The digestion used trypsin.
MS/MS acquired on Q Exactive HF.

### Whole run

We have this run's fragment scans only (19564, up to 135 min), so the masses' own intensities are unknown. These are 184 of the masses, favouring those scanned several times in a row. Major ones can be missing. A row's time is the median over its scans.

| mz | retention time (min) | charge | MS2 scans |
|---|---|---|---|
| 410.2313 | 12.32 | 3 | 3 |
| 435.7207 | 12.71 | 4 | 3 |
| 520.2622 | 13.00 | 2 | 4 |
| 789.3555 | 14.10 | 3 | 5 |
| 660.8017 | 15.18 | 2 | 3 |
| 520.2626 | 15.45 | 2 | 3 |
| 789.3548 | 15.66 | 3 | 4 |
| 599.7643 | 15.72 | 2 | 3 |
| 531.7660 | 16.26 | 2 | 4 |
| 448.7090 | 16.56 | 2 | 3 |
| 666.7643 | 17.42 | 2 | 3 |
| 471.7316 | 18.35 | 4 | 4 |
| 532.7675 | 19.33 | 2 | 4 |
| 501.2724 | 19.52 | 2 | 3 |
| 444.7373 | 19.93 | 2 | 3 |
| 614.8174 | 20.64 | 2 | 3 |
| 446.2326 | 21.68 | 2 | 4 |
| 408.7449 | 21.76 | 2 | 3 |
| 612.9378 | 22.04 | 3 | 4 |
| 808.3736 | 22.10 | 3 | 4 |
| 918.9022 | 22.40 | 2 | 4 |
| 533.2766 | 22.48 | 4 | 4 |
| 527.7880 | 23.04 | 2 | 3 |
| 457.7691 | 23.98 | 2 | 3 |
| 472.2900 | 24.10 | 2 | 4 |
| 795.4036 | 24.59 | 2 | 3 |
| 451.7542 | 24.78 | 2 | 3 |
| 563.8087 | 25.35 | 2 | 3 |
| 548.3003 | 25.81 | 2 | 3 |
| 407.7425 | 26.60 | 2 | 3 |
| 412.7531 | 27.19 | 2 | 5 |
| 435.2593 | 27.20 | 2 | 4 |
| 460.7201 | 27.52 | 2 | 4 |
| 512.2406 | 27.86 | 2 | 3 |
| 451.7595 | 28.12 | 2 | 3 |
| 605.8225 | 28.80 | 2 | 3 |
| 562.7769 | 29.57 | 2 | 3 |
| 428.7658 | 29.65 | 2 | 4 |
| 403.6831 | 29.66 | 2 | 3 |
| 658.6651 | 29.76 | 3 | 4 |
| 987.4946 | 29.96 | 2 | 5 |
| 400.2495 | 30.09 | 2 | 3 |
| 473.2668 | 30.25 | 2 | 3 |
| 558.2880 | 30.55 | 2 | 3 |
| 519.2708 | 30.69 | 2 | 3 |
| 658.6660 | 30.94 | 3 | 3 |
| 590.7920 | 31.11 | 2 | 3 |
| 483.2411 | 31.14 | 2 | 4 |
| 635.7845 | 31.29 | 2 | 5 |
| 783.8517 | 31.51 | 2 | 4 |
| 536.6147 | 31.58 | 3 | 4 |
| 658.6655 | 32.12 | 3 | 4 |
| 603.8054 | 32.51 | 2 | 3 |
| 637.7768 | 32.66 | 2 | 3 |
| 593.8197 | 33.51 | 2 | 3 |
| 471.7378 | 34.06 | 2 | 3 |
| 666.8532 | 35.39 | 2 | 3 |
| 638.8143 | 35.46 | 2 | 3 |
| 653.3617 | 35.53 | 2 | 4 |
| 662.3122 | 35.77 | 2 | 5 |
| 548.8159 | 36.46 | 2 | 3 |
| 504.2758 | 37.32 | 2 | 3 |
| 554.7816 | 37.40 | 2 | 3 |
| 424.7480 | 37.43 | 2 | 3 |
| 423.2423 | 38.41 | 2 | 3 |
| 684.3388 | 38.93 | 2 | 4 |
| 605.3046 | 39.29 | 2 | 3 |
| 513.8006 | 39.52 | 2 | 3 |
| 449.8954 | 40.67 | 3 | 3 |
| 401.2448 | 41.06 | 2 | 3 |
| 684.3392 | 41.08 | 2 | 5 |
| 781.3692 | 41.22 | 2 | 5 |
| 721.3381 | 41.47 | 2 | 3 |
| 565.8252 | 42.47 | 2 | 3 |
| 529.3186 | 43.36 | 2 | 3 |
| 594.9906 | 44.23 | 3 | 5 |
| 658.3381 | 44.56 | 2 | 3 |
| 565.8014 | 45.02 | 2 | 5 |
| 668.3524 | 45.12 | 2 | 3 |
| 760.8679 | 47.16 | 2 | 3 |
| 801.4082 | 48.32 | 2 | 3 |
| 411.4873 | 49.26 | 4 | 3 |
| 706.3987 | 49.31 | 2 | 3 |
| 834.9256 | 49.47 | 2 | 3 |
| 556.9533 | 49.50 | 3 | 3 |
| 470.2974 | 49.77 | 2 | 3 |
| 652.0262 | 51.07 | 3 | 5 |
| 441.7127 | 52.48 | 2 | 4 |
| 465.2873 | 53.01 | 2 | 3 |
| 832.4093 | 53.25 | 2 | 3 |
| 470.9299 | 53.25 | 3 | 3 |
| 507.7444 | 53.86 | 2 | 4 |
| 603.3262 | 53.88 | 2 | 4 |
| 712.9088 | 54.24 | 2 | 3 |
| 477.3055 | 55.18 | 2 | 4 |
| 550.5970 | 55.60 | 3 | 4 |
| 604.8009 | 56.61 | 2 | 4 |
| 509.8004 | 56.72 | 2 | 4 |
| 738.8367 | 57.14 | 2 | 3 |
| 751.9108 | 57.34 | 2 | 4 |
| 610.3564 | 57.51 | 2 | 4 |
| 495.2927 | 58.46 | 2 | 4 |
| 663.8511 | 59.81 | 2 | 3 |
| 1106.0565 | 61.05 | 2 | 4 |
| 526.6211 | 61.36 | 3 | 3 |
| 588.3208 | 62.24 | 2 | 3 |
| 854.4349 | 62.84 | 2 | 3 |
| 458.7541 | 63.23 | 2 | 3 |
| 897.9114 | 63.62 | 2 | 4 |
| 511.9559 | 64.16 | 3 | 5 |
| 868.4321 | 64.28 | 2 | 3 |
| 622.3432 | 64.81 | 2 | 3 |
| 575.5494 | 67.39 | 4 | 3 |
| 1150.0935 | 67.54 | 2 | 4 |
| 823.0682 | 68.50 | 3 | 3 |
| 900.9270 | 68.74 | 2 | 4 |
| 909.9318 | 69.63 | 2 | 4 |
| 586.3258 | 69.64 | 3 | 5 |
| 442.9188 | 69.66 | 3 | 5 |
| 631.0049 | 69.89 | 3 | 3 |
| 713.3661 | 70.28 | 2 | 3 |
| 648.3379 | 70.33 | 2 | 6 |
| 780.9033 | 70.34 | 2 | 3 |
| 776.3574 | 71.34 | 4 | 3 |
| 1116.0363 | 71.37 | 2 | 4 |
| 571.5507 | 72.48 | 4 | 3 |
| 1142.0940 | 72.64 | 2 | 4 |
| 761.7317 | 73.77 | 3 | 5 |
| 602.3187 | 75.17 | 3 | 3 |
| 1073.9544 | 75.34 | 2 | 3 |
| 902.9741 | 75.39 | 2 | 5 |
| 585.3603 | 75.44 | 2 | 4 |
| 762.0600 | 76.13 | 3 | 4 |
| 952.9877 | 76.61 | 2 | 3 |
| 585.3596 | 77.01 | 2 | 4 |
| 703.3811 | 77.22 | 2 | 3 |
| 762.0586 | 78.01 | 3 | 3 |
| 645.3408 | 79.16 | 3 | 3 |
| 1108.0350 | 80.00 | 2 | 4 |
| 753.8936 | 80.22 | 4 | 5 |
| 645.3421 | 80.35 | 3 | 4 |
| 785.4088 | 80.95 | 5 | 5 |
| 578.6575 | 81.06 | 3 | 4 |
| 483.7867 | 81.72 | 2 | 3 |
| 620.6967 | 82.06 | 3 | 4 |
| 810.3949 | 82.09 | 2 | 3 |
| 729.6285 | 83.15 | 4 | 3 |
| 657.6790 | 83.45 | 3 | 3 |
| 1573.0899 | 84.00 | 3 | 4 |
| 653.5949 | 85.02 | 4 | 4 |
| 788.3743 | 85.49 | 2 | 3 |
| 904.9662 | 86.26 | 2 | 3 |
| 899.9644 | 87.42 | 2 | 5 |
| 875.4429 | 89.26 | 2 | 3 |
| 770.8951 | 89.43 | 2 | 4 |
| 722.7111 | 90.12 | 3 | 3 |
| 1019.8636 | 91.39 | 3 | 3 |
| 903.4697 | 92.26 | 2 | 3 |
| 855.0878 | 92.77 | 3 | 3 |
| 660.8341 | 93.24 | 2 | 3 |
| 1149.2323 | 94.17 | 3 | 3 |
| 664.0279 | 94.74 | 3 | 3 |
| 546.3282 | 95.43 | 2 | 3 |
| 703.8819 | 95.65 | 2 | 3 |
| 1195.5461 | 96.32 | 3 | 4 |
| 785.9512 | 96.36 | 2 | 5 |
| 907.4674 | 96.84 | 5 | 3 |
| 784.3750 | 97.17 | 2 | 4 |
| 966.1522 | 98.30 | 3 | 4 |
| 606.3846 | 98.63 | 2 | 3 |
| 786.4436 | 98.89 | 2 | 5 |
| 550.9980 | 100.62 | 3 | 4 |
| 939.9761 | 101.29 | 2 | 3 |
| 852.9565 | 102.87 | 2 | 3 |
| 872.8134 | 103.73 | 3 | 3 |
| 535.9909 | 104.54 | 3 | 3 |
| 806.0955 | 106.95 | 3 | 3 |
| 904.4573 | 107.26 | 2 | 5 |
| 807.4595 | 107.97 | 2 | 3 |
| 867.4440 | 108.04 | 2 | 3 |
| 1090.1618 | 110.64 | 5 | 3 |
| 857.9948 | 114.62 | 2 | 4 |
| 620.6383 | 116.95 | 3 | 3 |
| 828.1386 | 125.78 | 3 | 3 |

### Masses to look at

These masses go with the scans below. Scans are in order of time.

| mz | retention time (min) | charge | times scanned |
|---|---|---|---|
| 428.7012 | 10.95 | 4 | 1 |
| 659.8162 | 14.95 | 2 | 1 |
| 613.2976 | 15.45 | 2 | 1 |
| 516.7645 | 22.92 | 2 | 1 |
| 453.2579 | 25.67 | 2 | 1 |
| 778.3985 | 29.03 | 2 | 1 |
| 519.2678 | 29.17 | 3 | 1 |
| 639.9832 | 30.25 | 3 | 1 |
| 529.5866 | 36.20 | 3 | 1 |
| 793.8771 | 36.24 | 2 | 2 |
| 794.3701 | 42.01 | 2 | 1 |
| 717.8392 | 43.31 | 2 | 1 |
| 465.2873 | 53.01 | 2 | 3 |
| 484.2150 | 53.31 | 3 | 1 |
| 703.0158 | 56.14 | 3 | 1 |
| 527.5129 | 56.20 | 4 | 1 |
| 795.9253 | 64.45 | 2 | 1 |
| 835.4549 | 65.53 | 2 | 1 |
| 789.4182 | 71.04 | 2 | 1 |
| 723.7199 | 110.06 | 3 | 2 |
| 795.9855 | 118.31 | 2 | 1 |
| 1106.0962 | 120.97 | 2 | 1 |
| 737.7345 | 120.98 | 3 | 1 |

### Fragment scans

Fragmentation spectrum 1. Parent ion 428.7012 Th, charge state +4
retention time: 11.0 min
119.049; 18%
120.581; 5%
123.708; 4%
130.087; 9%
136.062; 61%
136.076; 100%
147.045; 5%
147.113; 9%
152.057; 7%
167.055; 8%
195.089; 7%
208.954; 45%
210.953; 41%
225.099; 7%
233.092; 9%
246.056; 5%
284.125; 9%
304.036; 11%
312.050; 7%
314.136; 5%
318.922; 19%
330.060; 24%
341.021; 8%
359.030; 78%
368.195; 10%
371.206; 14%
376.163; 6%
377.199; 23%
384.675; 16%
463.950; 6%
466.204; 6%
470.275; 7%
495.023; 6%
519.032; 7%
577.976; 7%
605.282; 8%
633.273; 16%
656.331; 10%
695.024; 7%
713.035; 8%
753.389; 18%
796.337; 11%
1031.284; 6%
Match: YDSVHGHYPGEVSHK
Reliability: 90%
Annotated peaks: 130.087 -> y1-17 | 136.076 -> immonium Y | 147.113 -> y1 | 284.125 -> PGE internal | 368.195 -> y7-18^2 | 371.206 -> y3 | 377.199 -> y7^2 | 470.275 -> y4 | 656.331 -> y6 | 753.389 -> y7 | 796.337 -> b7

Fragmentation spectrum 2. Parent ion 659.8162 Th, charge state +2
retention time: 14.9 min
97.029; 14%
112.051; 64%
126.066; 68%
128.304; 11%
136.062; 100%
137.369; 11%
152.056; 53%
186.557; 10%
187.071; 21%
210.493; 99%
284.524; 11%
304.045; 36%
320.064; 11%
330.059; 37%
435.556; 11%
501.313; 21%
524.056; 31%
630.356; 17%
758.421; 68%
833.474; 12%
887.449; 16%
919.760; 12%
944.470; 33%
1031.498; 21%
Match: GETSGEGAEGAVVR
Reliability: 99%
Annotated peaks: 187.071 -> b2 | 501.313 -> y5 | 630.356 -> y6 | 758.421 -> y8 | 887.449 -> y9 | 944.470 -> y10 | 1031.498 -> y11

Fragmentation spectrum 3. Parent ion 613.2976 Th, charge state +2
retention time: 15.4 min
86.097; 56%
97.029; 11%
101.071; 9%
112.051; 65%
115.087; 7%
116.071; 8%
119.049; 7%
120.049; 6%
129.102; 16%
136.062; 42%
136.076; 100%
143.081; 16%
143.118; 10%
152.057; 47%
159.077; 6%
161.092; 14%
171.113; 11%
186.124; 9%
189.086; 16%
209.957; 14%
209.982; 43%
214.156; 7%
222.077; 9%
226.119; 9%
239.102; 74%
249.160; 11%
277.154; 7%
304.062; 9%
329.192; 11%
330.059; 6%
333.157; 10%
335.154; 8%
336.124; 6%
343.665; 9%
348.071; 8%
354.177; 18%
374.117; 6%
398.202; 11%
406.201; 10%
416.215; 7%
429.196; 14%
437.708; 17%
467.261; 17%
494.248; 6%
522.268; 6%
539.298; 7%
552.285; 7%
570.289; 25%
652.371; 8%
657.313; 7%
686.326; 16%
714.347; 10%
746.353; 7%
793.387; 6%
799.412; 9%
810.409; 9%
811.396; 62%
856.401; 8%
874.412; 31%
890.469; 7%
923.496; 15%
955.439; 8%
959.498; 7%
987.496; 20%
Match: STM(ox)GKPQQIYG
Reliability: 99%
Annotated peaks: 86.097 -> immonium L/I | 101.071 -> immonium Q | 136.076 -> immonium Y | 161.092 -> a2 | 189.086 -> b2 | 239.102 -> y2 | 333.157 -> M(ox)GK internal | 336.124 -> b3 | 354.177 -> PQQ internal | 429.196 -> b8-17^2 | 437.708 -> b8^2 | 467.261 -> PQQI internal | 494.248 -> b9^2 | 746.353 -> b7 | 810.409 -> b8-64 | 856.401 -> b8-18 | 874.412 -> b8 | 890.469 -> y8 | 923.496 -> b9-64 | 959.498 -> a9 | 987.496 -> b9

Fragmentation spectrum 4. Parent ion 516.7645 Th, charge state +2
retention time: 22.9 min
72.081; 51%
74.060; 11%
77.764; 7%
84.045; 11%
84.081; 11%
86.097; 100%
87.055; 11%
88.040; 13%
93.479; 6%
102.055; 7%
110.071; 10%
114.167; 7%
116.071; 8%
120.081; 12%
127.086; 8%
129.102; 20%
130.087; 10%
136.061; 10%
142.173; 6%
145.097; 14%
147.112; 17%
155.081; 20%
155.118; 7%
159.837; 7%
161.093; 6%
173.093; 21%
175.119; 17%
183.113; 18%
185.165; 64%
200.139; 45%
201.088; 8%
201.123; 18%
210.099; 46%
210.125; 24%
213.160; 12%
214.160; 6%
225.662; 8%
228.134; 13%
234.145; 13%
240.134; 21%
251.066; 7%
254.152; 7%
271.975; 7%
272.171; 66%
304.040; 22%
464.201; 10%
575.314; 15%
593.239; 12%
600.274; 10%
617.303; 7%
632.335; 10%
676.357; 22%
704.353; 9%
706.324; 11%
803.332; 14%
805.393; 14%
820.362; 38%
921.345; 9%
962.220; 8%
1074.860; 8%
Match: VINLEDDSK
Reliability: 99%
Annotated peaks: 72.081 -> immonium V | 84.045 -> immonium E-18 | 84.081 -> immonium K-17 | 86.097 -> immonium L/I | 87.055 -> immonium N | 88.040 -> immonium D | 102.055 -> immonium E | 129.102 -> y1-18 | 130.087 -> y1-17 | 147.112 -> y1 | 185.165 -> a2 | 213.160 -> b2 | 234.145 -> y2 | 464.201 -> y4 | 593.239 -> y5 | 706.324 -> y6 | 803.332 -> y7-17 | 820.362 -> y7

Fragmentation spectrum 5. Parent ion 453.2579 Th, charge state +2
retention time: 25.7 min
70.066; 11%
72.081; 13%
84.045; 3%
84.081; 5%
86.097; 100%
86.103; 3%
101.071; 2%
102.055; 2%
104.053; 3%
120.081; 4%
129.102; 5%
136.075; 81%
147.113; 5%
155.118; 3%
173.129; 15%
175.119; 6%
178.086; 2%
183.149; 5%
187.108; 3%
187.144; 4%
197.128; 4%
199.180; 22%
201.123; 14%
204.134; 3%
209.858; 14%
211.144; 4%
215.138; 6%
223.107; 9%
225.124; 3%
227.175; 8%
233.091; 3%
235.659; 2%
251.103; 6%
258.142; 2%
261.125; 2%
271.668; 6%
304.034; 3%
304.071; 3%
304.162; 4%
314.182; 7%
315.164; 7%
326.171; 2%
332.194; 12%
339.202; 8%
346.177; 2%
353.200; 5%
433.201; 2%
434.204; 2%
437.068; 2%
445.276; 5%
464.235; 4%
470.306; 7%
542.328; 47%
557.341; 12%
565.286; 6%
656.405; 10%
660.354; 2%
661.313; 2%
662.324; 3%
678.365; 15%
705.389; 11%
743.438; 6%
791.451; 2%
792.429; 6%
Match: LSYPIQGK
Reliability: 99%
Annotated peaks: 70.066 -> immonium P | 84.045 -> immonium Q-17 | 84.081 -> immonium K-17 | 86.097 -> immonium L/I | 101.071 -> immonium Q | 129.102 -> y1-18 | 136.075 -> immonium Y | 147.113 -> y1 | 173.129 -> a2 | 183.149 -> PI-28 internal | 187.108 -> y2-17 | 201.123 -> b2 | 204.134 -> y2 | 211.144 -> PI internal | 261.125 -> YP internal | 271.668 -> y5^2 | 314.182 -> y3-18 | 315.164 -> y3-17 | 332.194 -> y3 | 339.202 -> PIQ internal | 346.177 -> b3-18 | 353.200 -> y6^2 | 445.276 -> y4 | 542.328 -> y5 | 705.389 -> y6 | 792.429 -> y7
Probably co-isolated: YSVSPVVR, 2+, precursor 453.76. Ions: 175.119 -> y1 | 251.103 -> b2 | 470.306 -> y4 | 557.341 -> y5 | 656.405 -> y6 | 743.438 -> y7

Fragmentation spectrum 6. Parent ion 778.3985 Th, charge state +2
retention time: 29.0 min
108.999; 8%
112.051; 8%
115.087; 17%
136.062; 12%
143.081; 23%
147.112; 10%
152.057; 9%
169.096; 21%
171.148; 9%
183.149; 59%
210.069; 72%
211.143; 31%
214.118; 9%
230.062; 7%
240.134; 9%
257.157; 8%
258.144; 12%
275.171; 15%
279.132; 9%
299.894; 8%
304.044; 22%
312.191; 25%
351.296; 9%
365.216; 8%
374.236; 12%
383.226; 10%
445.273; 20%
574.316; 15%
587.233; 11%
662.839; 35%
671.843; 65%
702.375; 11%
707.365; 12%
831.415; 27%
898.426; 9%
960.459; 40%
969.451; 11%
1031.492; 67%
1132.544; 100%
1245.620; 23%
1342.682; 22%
Match: AAAPLTAEEQEAVQK
Reliability: 99%
Annotated peaks: 115.087 -> a2 | 143.081 -> b2 | 147.112 -> y1 | 169.096 -> AP internal | 183.149 -> PL-28 internal | 211.143 -> PL internal | 214.118 -> b3 | 240.134 -> AAP internal | 257.157 -> y2-18 | 258.144 -> y2-17 | 275.171 -> y2 | 312.191 -> PLT internal | 374.236 -> y3 | 383.226 -> APLT internal | 445.273 -> y4 | 574.316 -> y5 | 662.839 -> y12-18^2 | 671.843 -> y12^2 | 702.375 -> y6 | 707.365 -> y13^2 | 831.415 -> y7 | 960.459 -> y8 | 1031.492 -> y9 | 1132.544 -> y10 | 1245.620 -> y11 | 1342.682 -> y12

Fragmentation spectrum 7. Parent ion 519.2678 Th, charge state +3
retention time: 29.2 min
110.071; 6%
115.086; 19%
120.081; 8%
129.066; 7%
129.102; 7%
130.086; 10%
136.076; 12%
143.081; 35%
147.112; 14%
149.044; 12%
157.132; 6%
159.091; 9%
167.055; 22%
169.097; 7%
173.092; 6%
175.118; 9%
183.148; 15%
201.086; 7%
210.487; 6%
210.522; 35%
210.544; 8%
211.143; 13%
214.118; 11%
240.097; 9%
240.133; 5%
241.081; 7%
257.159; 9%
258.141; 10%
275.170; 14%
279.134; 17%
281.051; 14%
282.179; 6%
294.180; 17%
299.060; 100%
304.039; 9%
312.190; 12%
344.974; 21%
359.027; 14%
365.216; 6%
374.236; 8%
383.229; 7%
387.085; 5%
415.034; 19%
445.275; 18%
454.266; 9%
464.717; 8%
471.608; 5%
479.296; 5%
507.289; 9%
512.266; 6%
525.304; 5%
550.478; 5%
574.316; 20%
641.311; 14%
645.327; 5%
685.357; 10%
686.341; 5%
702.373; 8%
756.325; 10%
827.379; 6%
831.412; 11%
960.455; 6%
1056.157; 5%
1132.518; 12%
Same neutral mass as scan 6, in a different charge state and at about the same time. Recurring here: that scan's y1, y2, y3, y4, y5, y6, y7 and y8.
Match: AAAPLTAEEQEAVQK
Reliability: 99%
Annotated peaks: 115.086 -> a2 | 129.102 -> y1-18 | 130.086 -> y1-17 | 143.081 -> b2 | 147.112 -> y1 | 214.118 -> b3 | 240.133 -> AAP internal | 257.159 -> y2-18 | 258.141 -> y2-17 | 275.170 -> y2 | 282.179 -> APL internal | 294.180 -> PLT-18 internal | 312.190 -> PLT internal | 374.236 -> y3 | 383.229 -> APLT internal | 445.275 -> y4 | 507.289 -> b6-18 | 512.266 -> PLTAE internal | 525.304 -> b6 | 574.316 -> y5 | 641.311 -> PLTAEE internal | 702.373 -> y6 | 831.412 -> y7 | 960.455 -> y8

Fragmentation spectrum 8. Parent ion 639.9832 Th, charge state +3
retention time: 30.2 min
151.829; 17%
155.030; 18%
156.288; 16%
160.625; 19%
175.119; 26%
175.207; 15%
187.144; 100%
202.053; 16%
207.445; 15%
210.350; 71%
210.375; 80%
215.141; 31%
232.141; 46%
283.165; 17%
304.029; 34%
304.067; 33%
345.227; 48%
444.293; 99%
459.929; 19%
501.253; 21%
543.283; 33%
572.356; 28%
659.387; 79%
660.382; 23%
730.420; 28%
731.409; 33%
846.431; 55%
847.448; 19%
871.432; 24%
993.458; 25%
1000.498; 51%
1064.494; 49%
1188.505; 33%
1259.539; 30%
Match: GDLTRPSGSSDDASQVLGR
Reliability: 99%
Annotated peaks: 175.119 -> y1 | 232.141 -> y2 | 345.227 -> y3 | 444.293 -> y4 | 543.283 -> b5 | 572.356 -> y5 | 659.387 -> y6 | 730.420 -> y7 | 871.432 -> b9 | 1188.505 -> b12 | 1259.539 -> b13

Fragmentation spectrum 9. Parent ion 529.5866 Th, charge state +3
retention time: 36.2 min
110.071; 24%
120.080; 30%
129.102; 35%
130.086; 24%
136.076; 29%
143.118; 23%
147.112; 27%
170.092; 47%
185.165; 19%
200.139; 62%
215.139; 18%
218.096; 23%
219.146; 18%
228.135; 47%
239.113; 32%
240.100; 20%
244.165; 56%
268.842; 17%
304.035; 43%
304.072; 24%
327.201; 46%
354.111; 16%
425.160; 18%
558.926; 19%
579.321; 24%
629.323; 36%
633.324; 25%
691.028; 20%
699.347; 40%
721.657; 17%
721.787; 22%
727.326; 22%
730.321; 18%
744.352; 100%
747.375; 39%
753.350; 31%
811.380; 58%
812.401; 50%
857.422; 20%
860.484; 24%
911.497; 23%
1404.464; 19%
Match: NLVENC(cam)LDEQQPK
Reliability: 99%
Annotated peaks: 129.102 -> y1-18 | 130.086 -> y1-17 | 147.112 -> y1 | 200.139 -> a2 | 228.135 -> b2 | 244.165 -> y2 | 327.201 -> b3 | 629.323 -> y5 | 727.326 -> y6-17 | 730.321 -> b6 | 744.352 -> y6 | 857.422 -> y7

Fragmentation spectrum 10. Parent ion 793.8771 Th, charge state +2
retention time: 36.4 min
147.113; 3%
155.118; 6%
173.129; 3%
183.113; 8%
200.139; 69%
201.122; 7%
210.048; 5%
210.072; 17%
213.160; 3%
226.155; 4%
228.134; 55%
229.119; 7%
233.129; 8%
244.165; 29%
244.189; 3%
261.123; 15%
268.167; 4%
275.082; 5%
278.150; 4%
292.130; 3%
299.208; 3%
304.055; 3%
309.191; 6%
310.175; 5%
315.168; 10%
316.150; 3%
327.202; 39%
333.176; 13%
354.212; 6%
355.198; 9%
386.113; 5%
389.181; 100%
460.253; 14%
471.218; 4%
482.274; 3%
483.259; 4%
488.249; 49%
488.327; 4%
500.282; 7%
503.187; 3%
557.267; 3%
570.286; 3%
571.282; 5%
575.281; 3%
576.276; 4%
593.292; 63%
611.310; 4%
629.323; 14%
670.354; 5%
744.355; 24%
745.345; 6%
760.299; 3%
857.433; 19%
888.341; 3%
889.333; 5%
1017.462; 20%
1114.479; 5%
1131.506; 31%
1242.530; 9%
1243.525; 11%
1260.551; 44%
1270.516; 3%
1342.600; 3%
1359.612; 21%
The same neutral mass as scan 9, in a different charge state and at about the same time. Shared peaks include scan 9's b2, b3, y1, y2, y5, y6 and y7.
Match: NLVENC(cam)LDEQQPK
Reliability: 99%
Annotated peaks: 147.113 -> y1 | 200.139 -> a2 | 201.122 -> VE-28 internal | 213.160 -> LV internal | 226.155 -> y2-18 | 228.134 -> b2 | 229.119 -> VE internal | 244.165 -> y2 | 275.082 -> NC(cam) internal | 299.208 -> a3 | 309.191 -> b3-18 | 310.175 -> b3-17 | 327.202 -> b3 | 354.212 -> y3-18 | 355.198 -> y3-17 | 482.274 -> y4-18 | 483.259 -> y4-17 | 500.282 -> y4 | 503.187 -> VENC(cam) internal | 570.286 -> b5 | 611.310 -> y5-18 | 629.323 -> y5 | 744.355 -> y6 | 857.433 -> y7 | 1017.462 -> y8 | 1114.479 -> y9-17 | 1131.506 -> y9 | 1242.530 -> y10-18 | 1243.525 -> y10-17 | 1260.551 -> y10 | 1342.600 -> y11-17 | 1359.612 -> y11

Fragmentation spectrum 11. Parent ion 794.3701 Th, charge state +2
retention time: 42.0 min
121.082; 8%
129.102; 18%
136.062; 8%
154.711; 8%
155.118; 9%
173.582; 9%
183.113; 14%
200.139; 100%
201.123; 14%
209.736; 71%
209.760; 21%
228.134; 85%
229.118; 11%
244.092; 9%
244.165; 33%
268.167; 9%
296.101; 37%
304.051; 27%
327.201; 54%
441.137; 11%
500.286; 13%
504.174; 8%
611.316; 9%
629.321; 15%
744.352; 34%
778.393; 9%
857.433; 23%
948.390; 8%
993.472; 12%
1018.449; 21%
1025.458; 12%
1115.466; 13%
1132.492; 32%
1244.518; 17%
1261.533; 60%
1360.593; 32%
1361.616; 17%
Compared with scan 10, this peptide measures about 0.99 Da heavier. Shared peaks include that scan's b2, b3, y2, y4, y5, y6 and y7. Shifted by that mass: that scan's y9 to 1132.492, y10 to 1261.533, y11 to 1360.593.
Match: NLVEN(deam)C(cam)LDEQQPK
Reliability: 75%
Annotated peaks: 129.102 -> y1-18 | 200.139 -> a2 | 201.123 -> VE-28 internal | 228.134 -> b2 | 229.118 -> VE internal | 244.165 -> y2 | 327.201 -> b3 | 500.286 -> y4 | 504.174 -> VEN(deam)C(cam) internal | 611.316 -> y5-18 | 629.321 -> y5 | 744.352 -> y6 | 857.433 -> y7 | 1115.466 -> y9-17 | 1132.492 -> y9 | 1244.518 -> y10-17 | 1261.533 -> y10 | 1360.593 -> y11

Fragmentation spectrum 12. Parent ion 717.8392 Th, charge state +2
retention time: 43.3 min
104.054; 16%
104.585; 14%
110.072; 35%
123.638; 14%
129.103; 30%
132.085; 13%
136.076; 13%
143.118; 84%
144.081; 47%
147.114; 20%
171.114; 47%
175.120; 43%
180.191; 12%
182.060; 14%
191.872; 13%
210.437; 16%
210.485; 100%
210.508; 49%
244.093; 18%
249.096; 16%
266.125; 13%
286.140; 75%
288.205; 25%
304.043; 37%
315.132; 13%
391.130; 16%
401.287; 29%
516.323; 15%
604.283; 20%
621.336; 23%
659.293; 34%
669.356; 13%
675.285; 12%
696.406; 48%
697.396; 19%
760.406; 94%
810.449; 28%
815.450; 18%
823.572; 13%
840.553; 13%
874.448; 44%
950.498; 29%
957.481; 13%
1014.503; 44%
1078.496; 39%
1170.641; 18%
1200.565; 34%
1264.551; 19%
Match: AVDAGM(ox)NPM(ox)DLLR
Reliability: 99%
Annotated peaks: 104.054 -> immonium M | 143.118 -> a2 | 171.114 -> b2 | 175.120 -> y1 | 244.093 -> DAG internal | 286.140 -> b3 | 288.205 -> y2 | 391.130 -> DAGM(ox) internal | 401.287 -> y3 | 516.323 -> y4 | 675.285 -> b7 | 696.406 -> y6-64 | 760.406 -> y6 | 810.449 -> y7-64 | 874.448 -> y7 | 957.481 -> y8-64 | 1014.503 -> y9-64 | 1078.496 -> y9 | 1200.565 -> y11-64 | 1264.551 -> y11

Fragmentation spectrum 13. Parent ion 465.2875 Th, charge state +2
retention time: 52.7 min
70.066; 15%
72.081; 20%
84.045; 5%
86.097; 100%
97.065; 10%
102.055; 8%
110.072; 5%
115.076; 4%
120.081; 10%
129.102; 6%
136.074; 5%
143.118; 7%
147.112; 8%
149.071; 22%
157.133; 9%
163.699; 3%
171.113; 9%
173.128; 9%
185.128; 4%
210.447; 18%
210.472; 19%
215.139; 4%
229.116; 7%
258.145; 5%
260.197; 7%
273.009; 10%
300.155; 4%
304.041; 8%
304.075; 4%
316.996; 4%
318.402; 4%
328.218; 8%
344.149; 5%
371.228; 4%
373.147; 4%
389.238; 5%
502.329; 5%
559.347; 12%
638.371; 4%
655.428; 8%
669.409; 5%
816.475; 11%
Match: LGSLGIELK
Reliability: 99%
Annotated peaks: 84.045 -> immonium E-18 | 86.097 -> immonium L/I | 102.055 -> immonium E | 129.102 -> y1-18 | 143.118 -> a2 | 147.112 -> y1 | 171.113 -> b2 | 258.145 -> b3 | 260.197 -> y2 | 300.155 -> GIE internal | 371.228 -> b4 | 389.238 -> y3 | 502.329 -> y4 | 559.347 -> y5 | 816.475 -> y8

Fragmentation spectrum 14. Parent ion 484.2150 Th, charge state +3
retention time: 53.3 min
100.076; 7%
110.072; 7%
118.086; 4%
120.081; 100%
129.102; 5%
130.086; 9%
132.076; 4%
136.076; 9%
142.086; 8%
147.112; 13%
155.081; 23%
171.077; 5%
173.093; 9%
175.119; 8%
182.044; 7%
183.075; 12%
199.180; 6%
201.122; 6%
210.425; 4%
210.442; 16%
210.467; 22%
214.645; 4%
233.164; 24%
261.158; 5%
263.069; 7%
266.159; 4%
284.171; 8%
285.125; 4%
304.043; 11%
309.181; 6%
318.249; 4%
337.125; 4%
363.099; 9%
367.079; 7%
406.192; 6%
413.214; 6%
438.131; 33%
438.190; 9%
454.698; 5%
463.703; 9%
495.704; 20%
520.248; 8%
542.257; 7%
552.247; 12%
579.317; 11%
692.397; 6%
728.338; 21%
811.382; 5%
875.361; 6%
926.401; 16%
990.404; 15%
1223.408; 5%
Match: EAFLDM(ox)WEEHK
Reliability: 99%
Annotated peaks: 110.072 -> immonium H | 120.081 -> immonium F | 129.102 -> y1-18 | 130.086 -> y1-17 | 147.112 -> y1 | 173.093 -> a2 | 183.075 -> b2-18 | 233.164 -> FL-28 internal | 261.158 -> FL internal | 263.069 -> DM(ox) internal | 266.159 -> y2-18 | 284.171 -> y2 | 406.192 -> y6-64^2 | 413.214 -> y3 | 438.190 -> y6^2 | 463.703 -> y7-64^2 | 495.704 -> y7^2 | 520.248 -> y8-64^2 | 542.257 -> y4 | 552.247 -> y8^2 | 728.338 -> y5 | 926.401 -> y7-64 | 990.404 -> y7

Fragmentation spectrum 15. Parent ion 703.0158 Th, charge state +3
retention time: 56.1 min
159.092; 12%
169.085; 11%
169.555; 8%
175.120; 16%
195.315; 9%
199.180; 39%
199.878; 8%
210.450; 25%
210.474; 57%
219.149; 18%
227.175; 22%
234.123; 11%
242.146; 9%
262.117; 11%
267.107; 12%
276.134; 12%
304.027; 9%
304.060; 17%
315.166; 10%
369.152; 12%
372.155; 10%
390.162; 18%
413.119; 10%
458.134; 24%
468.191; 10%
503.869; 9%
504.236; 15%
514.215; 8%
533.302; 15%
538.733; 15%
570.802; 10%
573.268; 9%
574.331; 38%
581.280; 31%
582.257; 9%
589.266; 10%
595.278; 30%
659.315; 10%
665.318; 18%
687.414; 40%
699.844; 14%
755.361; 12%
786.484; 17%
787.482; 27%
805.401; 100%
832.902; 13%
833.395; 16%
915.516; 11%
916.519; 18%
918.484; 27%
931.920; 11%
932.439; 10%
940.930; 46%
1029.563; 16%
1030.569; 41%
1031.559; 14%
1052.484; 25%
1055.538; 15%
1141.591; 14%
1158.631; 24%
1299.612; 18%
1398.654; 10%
Match: ILSEHEVEDHLTSIAERE
Reliability: 90%
Annotated peaks: 199.180 -> a2 | 227.175 -> b2 | 504.236 -> y4 | 595.278 -> b10^2 | 665.318 -> y17^3 | 699.844 -> y12^2 | 755.361 -> y13-18^2 | 805.401 -> y7 | 918.484 -> y8 | 931.920 -> y16-18^2 | 940.930 -> y16^2 | 1052.484 -> b9 | 1055.538 -> y9 | 1299.612 -> y11

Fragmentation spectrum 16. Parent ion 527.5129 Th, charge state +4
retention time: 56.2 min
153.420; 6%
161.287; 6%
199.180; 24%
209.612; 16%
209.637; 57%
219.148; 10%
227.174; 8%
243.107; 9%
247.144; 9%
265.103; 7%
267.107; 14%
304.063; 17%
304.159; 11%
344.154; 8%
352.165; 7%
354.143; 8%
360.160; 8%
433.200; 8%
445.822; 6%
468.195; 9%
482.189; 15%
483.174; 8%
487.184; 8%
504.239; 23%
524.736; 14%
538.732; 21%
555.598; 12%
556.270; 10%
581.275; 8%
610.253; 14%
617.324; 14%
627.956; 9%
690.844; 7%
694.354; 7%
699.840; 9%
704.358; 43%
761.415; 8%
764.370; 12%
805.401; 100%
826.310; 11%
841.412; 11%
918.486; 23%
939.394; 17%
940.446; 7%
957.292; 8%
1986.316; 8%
The same neutral mass as scan 15, at another charge and at about the same time. The peaks in common include scan 15's b2, y4, y7, y8 and y12^2.
Match: ILSEHEVEDHLTSIAERE
Reliability: 99%
Annotated peaks: 199.180 -> a2 | 227.174 -> b2 | 267.107 -> EH internal | 304.159 -> y2 | 433.200 -> y3 | 504.239 -> y4 | 555.598 -> y14^3 | 617.324 -> y5 | 690.844 -> y12-18^2 | 699.840 -> y12^2 | 704.358 -> y6 | 764.370 -> y13^2 | 805.401 -> y7 | 918.486 -> y8

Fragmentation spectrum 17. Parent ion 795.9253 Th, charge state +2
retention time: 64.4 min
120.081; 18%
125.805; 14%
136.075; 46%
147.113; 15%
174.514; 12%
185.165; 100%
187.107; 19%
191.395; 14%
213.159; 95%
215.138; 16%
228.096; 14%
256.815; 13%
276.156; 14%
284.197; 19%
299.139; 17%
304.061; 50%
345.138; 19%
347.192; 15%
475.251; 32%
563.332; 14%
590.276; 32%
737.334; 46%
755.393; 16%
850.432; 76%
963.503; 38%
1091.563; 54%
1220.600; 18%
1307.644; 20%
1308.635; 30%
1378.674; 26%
Match: VLASEGAILFDGAAEK
Reliability: 99%
Annotated peaks: 120.081 -> immonium F | 147.113 -> y1 | 185.165 -> a2 | 213.159 -> b2 | 276.156 -> y2 | 284.197 -> b3 | 345.138 -> ASEG internal | 347.192 -> y3 | 475.251 -> y5 | 590.276 -> y6 | 737.334 -> y7 | 850.432 -> y8 | 963.503 -> y9 | 1091.563 -> y11 | 1220.600 -> y12 | 1307.644 -> y13 | 1378.674 -> y14

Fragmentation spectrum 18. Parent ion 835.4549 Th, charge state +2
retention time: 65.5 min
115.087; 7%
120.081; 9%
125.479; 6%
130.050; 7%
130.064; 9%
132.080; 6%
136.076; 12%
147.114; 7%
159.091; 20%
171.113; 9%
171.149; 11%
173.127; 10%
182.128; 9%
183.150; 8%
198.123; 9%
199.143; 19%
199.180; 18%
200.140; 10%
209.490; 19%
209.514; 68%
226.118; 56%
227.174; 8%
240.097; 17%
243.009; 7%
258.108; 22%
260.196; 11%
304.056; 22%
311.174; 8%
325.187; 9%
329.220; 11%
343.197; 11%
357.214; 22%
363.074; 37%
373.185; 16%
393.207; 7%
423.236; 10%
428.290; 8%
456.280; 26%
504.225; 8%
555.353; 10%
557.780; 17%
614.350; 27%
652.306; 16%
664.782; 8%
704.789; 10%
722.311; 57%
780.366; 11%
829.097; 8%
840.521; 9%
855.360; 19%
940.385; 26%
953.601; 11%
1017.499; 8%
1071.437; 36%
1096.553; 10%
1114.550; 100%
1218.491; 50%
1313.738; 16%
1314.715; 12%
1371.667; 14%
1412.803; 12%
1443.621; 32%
Match: EQVGSSELLLGPAEIK
Reliability: 90%
Annotated peaks: 147.114 -> y1 | 240.097 -> b2-18 | 258.108 -> b2 | 260.196 -> y2 | 614.350 -> y6 | 840.521 -> y8 | 953.601 -> y9 | 1096.553 -> b11-17 | 1313.738 -> y13 | 1412.803 -> y14
Probably co-isolated: IIPQFMC(cam)QGGDFTR, 2+, precursor 835.39. Ions: 227.174 -> b2 | 423.236 -> y3 | 652.306 -> y6 | 780.366 -> y7 | 1071.437 -> y9 | 1443.621 -> y12

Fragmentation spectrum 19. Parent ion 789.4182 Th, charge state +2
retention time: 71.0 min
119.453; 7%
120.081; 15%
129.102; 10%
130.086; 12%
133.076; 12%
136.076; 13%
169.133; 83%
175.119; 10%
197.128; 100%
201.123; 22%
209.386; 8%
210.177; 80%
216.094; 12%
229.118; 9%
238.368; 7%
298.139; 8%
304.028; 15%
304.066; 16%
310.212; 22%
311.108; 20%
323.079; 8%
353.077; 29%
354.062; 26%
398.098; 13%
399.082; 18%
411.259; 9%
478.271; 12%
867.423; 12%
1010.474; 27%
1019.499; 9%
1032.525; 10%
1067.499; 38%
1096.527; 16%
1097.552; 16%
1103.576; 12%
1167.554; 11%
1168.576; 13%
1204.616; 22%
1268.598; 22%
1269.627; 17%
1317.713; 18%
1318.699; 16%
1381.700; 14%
Match: PVITATQM(ox)LESMIK
Reliability: 85%
Annotated peaks: 129.102 -> y1-18 | 130.086 -> y1-17 | 169.133 -> a2 | 197.128 -> b2 | 310.212 -> b3 | 411.259 -> b4 | 478.271 -> y4 | 867.423 -> y7 | 1096.527 -> y9 | 1103.576 -> y10-64 | 1167.554 -> y10 | 1204.616 -> y11-64 | 1268.598 -> y11 | 1381.700 -> y12

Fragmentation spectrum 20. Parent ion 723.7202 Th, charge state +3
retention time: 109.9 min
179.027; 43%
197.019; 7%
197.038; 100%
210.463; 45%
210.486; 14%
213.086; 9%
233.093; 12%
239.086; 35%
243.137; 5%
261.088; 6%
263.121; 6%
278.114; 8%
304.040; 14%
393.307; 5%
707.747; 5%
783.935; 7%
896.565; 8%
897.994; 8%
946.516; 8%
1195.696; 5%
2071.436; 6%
Match: YNPDIELEDAIHTAILTLK
Reliability: 90%
Annotated peaks: 261.088 -> b2-17 | 278.114 -> b2 | 783.935 -> y14^2 | 896.565 -> y8 | 897.994 -> y16^2 | 946.516 -> y17^2 | 1195.696 -> y11

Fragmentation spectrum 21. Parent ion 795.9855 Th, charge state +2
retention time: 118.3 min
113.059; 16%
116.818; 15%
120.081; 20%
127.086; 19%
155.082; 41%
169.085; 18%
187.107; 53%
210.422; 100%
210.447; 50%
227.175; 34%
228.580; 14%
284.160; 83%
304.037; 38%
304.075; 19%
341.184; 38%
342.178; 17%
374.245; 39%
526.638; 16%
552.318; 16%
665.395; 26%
Match: LIFIPINNILVGPPA
Reliability: 90%
Annotated peaks: 120.081 -> immonium F | 187.107 -> y2 | 227.175 -> b2 | 284.160 -> y3 | 341.184 -> y4 | 342.178 -> INN internal | 374.245 -> b3 | 552.318 -> PINNI internal | 665.395 -> PINNIL internal

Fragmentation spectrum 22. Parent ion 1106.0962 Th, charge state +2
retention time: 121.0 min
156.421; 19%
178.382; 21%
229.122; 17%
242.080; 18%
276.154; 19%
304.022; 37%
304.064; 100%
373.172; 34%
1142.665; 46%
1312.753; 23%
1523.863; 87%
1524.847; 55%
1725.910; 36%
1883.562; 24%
Match: DSLGISDPNGILAEIVIDTIR
Reliability: 60%
Annotated peaks: 373.172 -> b4 | 1142.665 -> y10 | 1523.863 -> y14 | 1725.910 -> y16

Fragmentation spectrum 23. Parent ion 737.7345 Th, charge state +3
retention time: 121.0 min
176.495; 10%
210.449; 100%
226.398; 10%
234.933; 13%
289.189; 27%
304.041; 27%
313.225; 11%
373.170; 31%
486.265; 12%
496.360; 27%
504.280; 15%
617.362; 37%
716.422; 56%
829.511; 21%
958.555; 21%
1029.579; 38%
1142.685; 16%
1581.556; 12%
Match: DSLGISDPNGILAEIVIDTIR
Reliability: 90%
Annotated peaks: 373.170 -> b4 | 486.265 -> b5 | 504.280 -> y4 | 617.362 -> y5 | 716.422 -> y6 | 829.511 -> y7 | 958.555 -> y8 | 1029.579 -> y9 | 1142.685 -> y10

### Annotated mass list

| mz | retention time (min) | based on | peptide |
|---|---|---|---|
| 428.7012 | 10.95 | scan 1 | YDSVHGHYPGEVSHK |
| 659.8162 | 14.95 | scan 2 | GETSGEGAEGAVVR |
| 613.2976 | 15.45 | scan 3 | STM(ox)GKPQQIYG |
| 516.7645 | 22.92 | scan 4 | VINLEDDSK |
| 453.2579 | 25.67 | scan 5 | LSYPIQGK |
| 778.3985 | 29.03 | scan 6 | AAAPLTAEEQEAVQK |
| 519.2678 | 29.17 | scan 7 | AAAPLTAEEQEAVQK |
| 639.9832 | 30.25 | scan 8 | GDLTRPSGSSDDASQVLGR |
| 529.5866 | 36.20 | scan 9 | NLVENC(cam)LDEQQPK |
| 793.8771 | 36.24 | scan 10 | NLVENC(cam)LDEQQPK |
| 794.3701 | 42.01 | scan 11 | NLVEN(deam)C(cam)LDEQQPK (uncertain) |
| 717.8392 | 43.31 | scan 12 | AVDAGM(ox)NPM(ox)DLLR |
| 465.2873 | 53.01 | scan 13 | LGSLGIELK |
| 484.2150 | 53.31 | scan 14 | EAFLDM(ox)WEEHK |
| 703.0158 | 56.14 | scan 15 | ILSEHEVEDHLTSIAERE |
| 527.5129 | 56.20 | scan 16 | ILSEHEVEDHLTSIAERE |
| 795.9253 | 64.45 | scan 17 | VLASEGAILFDGAAEK |
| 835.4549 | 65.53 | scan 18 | EQVGSSELLLGPAEIK |
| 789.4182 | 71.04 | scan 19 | PVITATQM(ox)LESMIK |
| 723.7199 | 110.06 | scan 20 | YNPDIELEDAIHTAILTLK |
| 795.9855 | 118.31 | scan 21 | LIFIPINNILVGPPA |
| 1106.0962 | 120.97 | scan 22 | DSLGISDPNGILAEIVIDTIR (uncertain) |
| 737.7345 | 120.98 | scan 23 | DSLGISDPNGILAEIVIDTIR |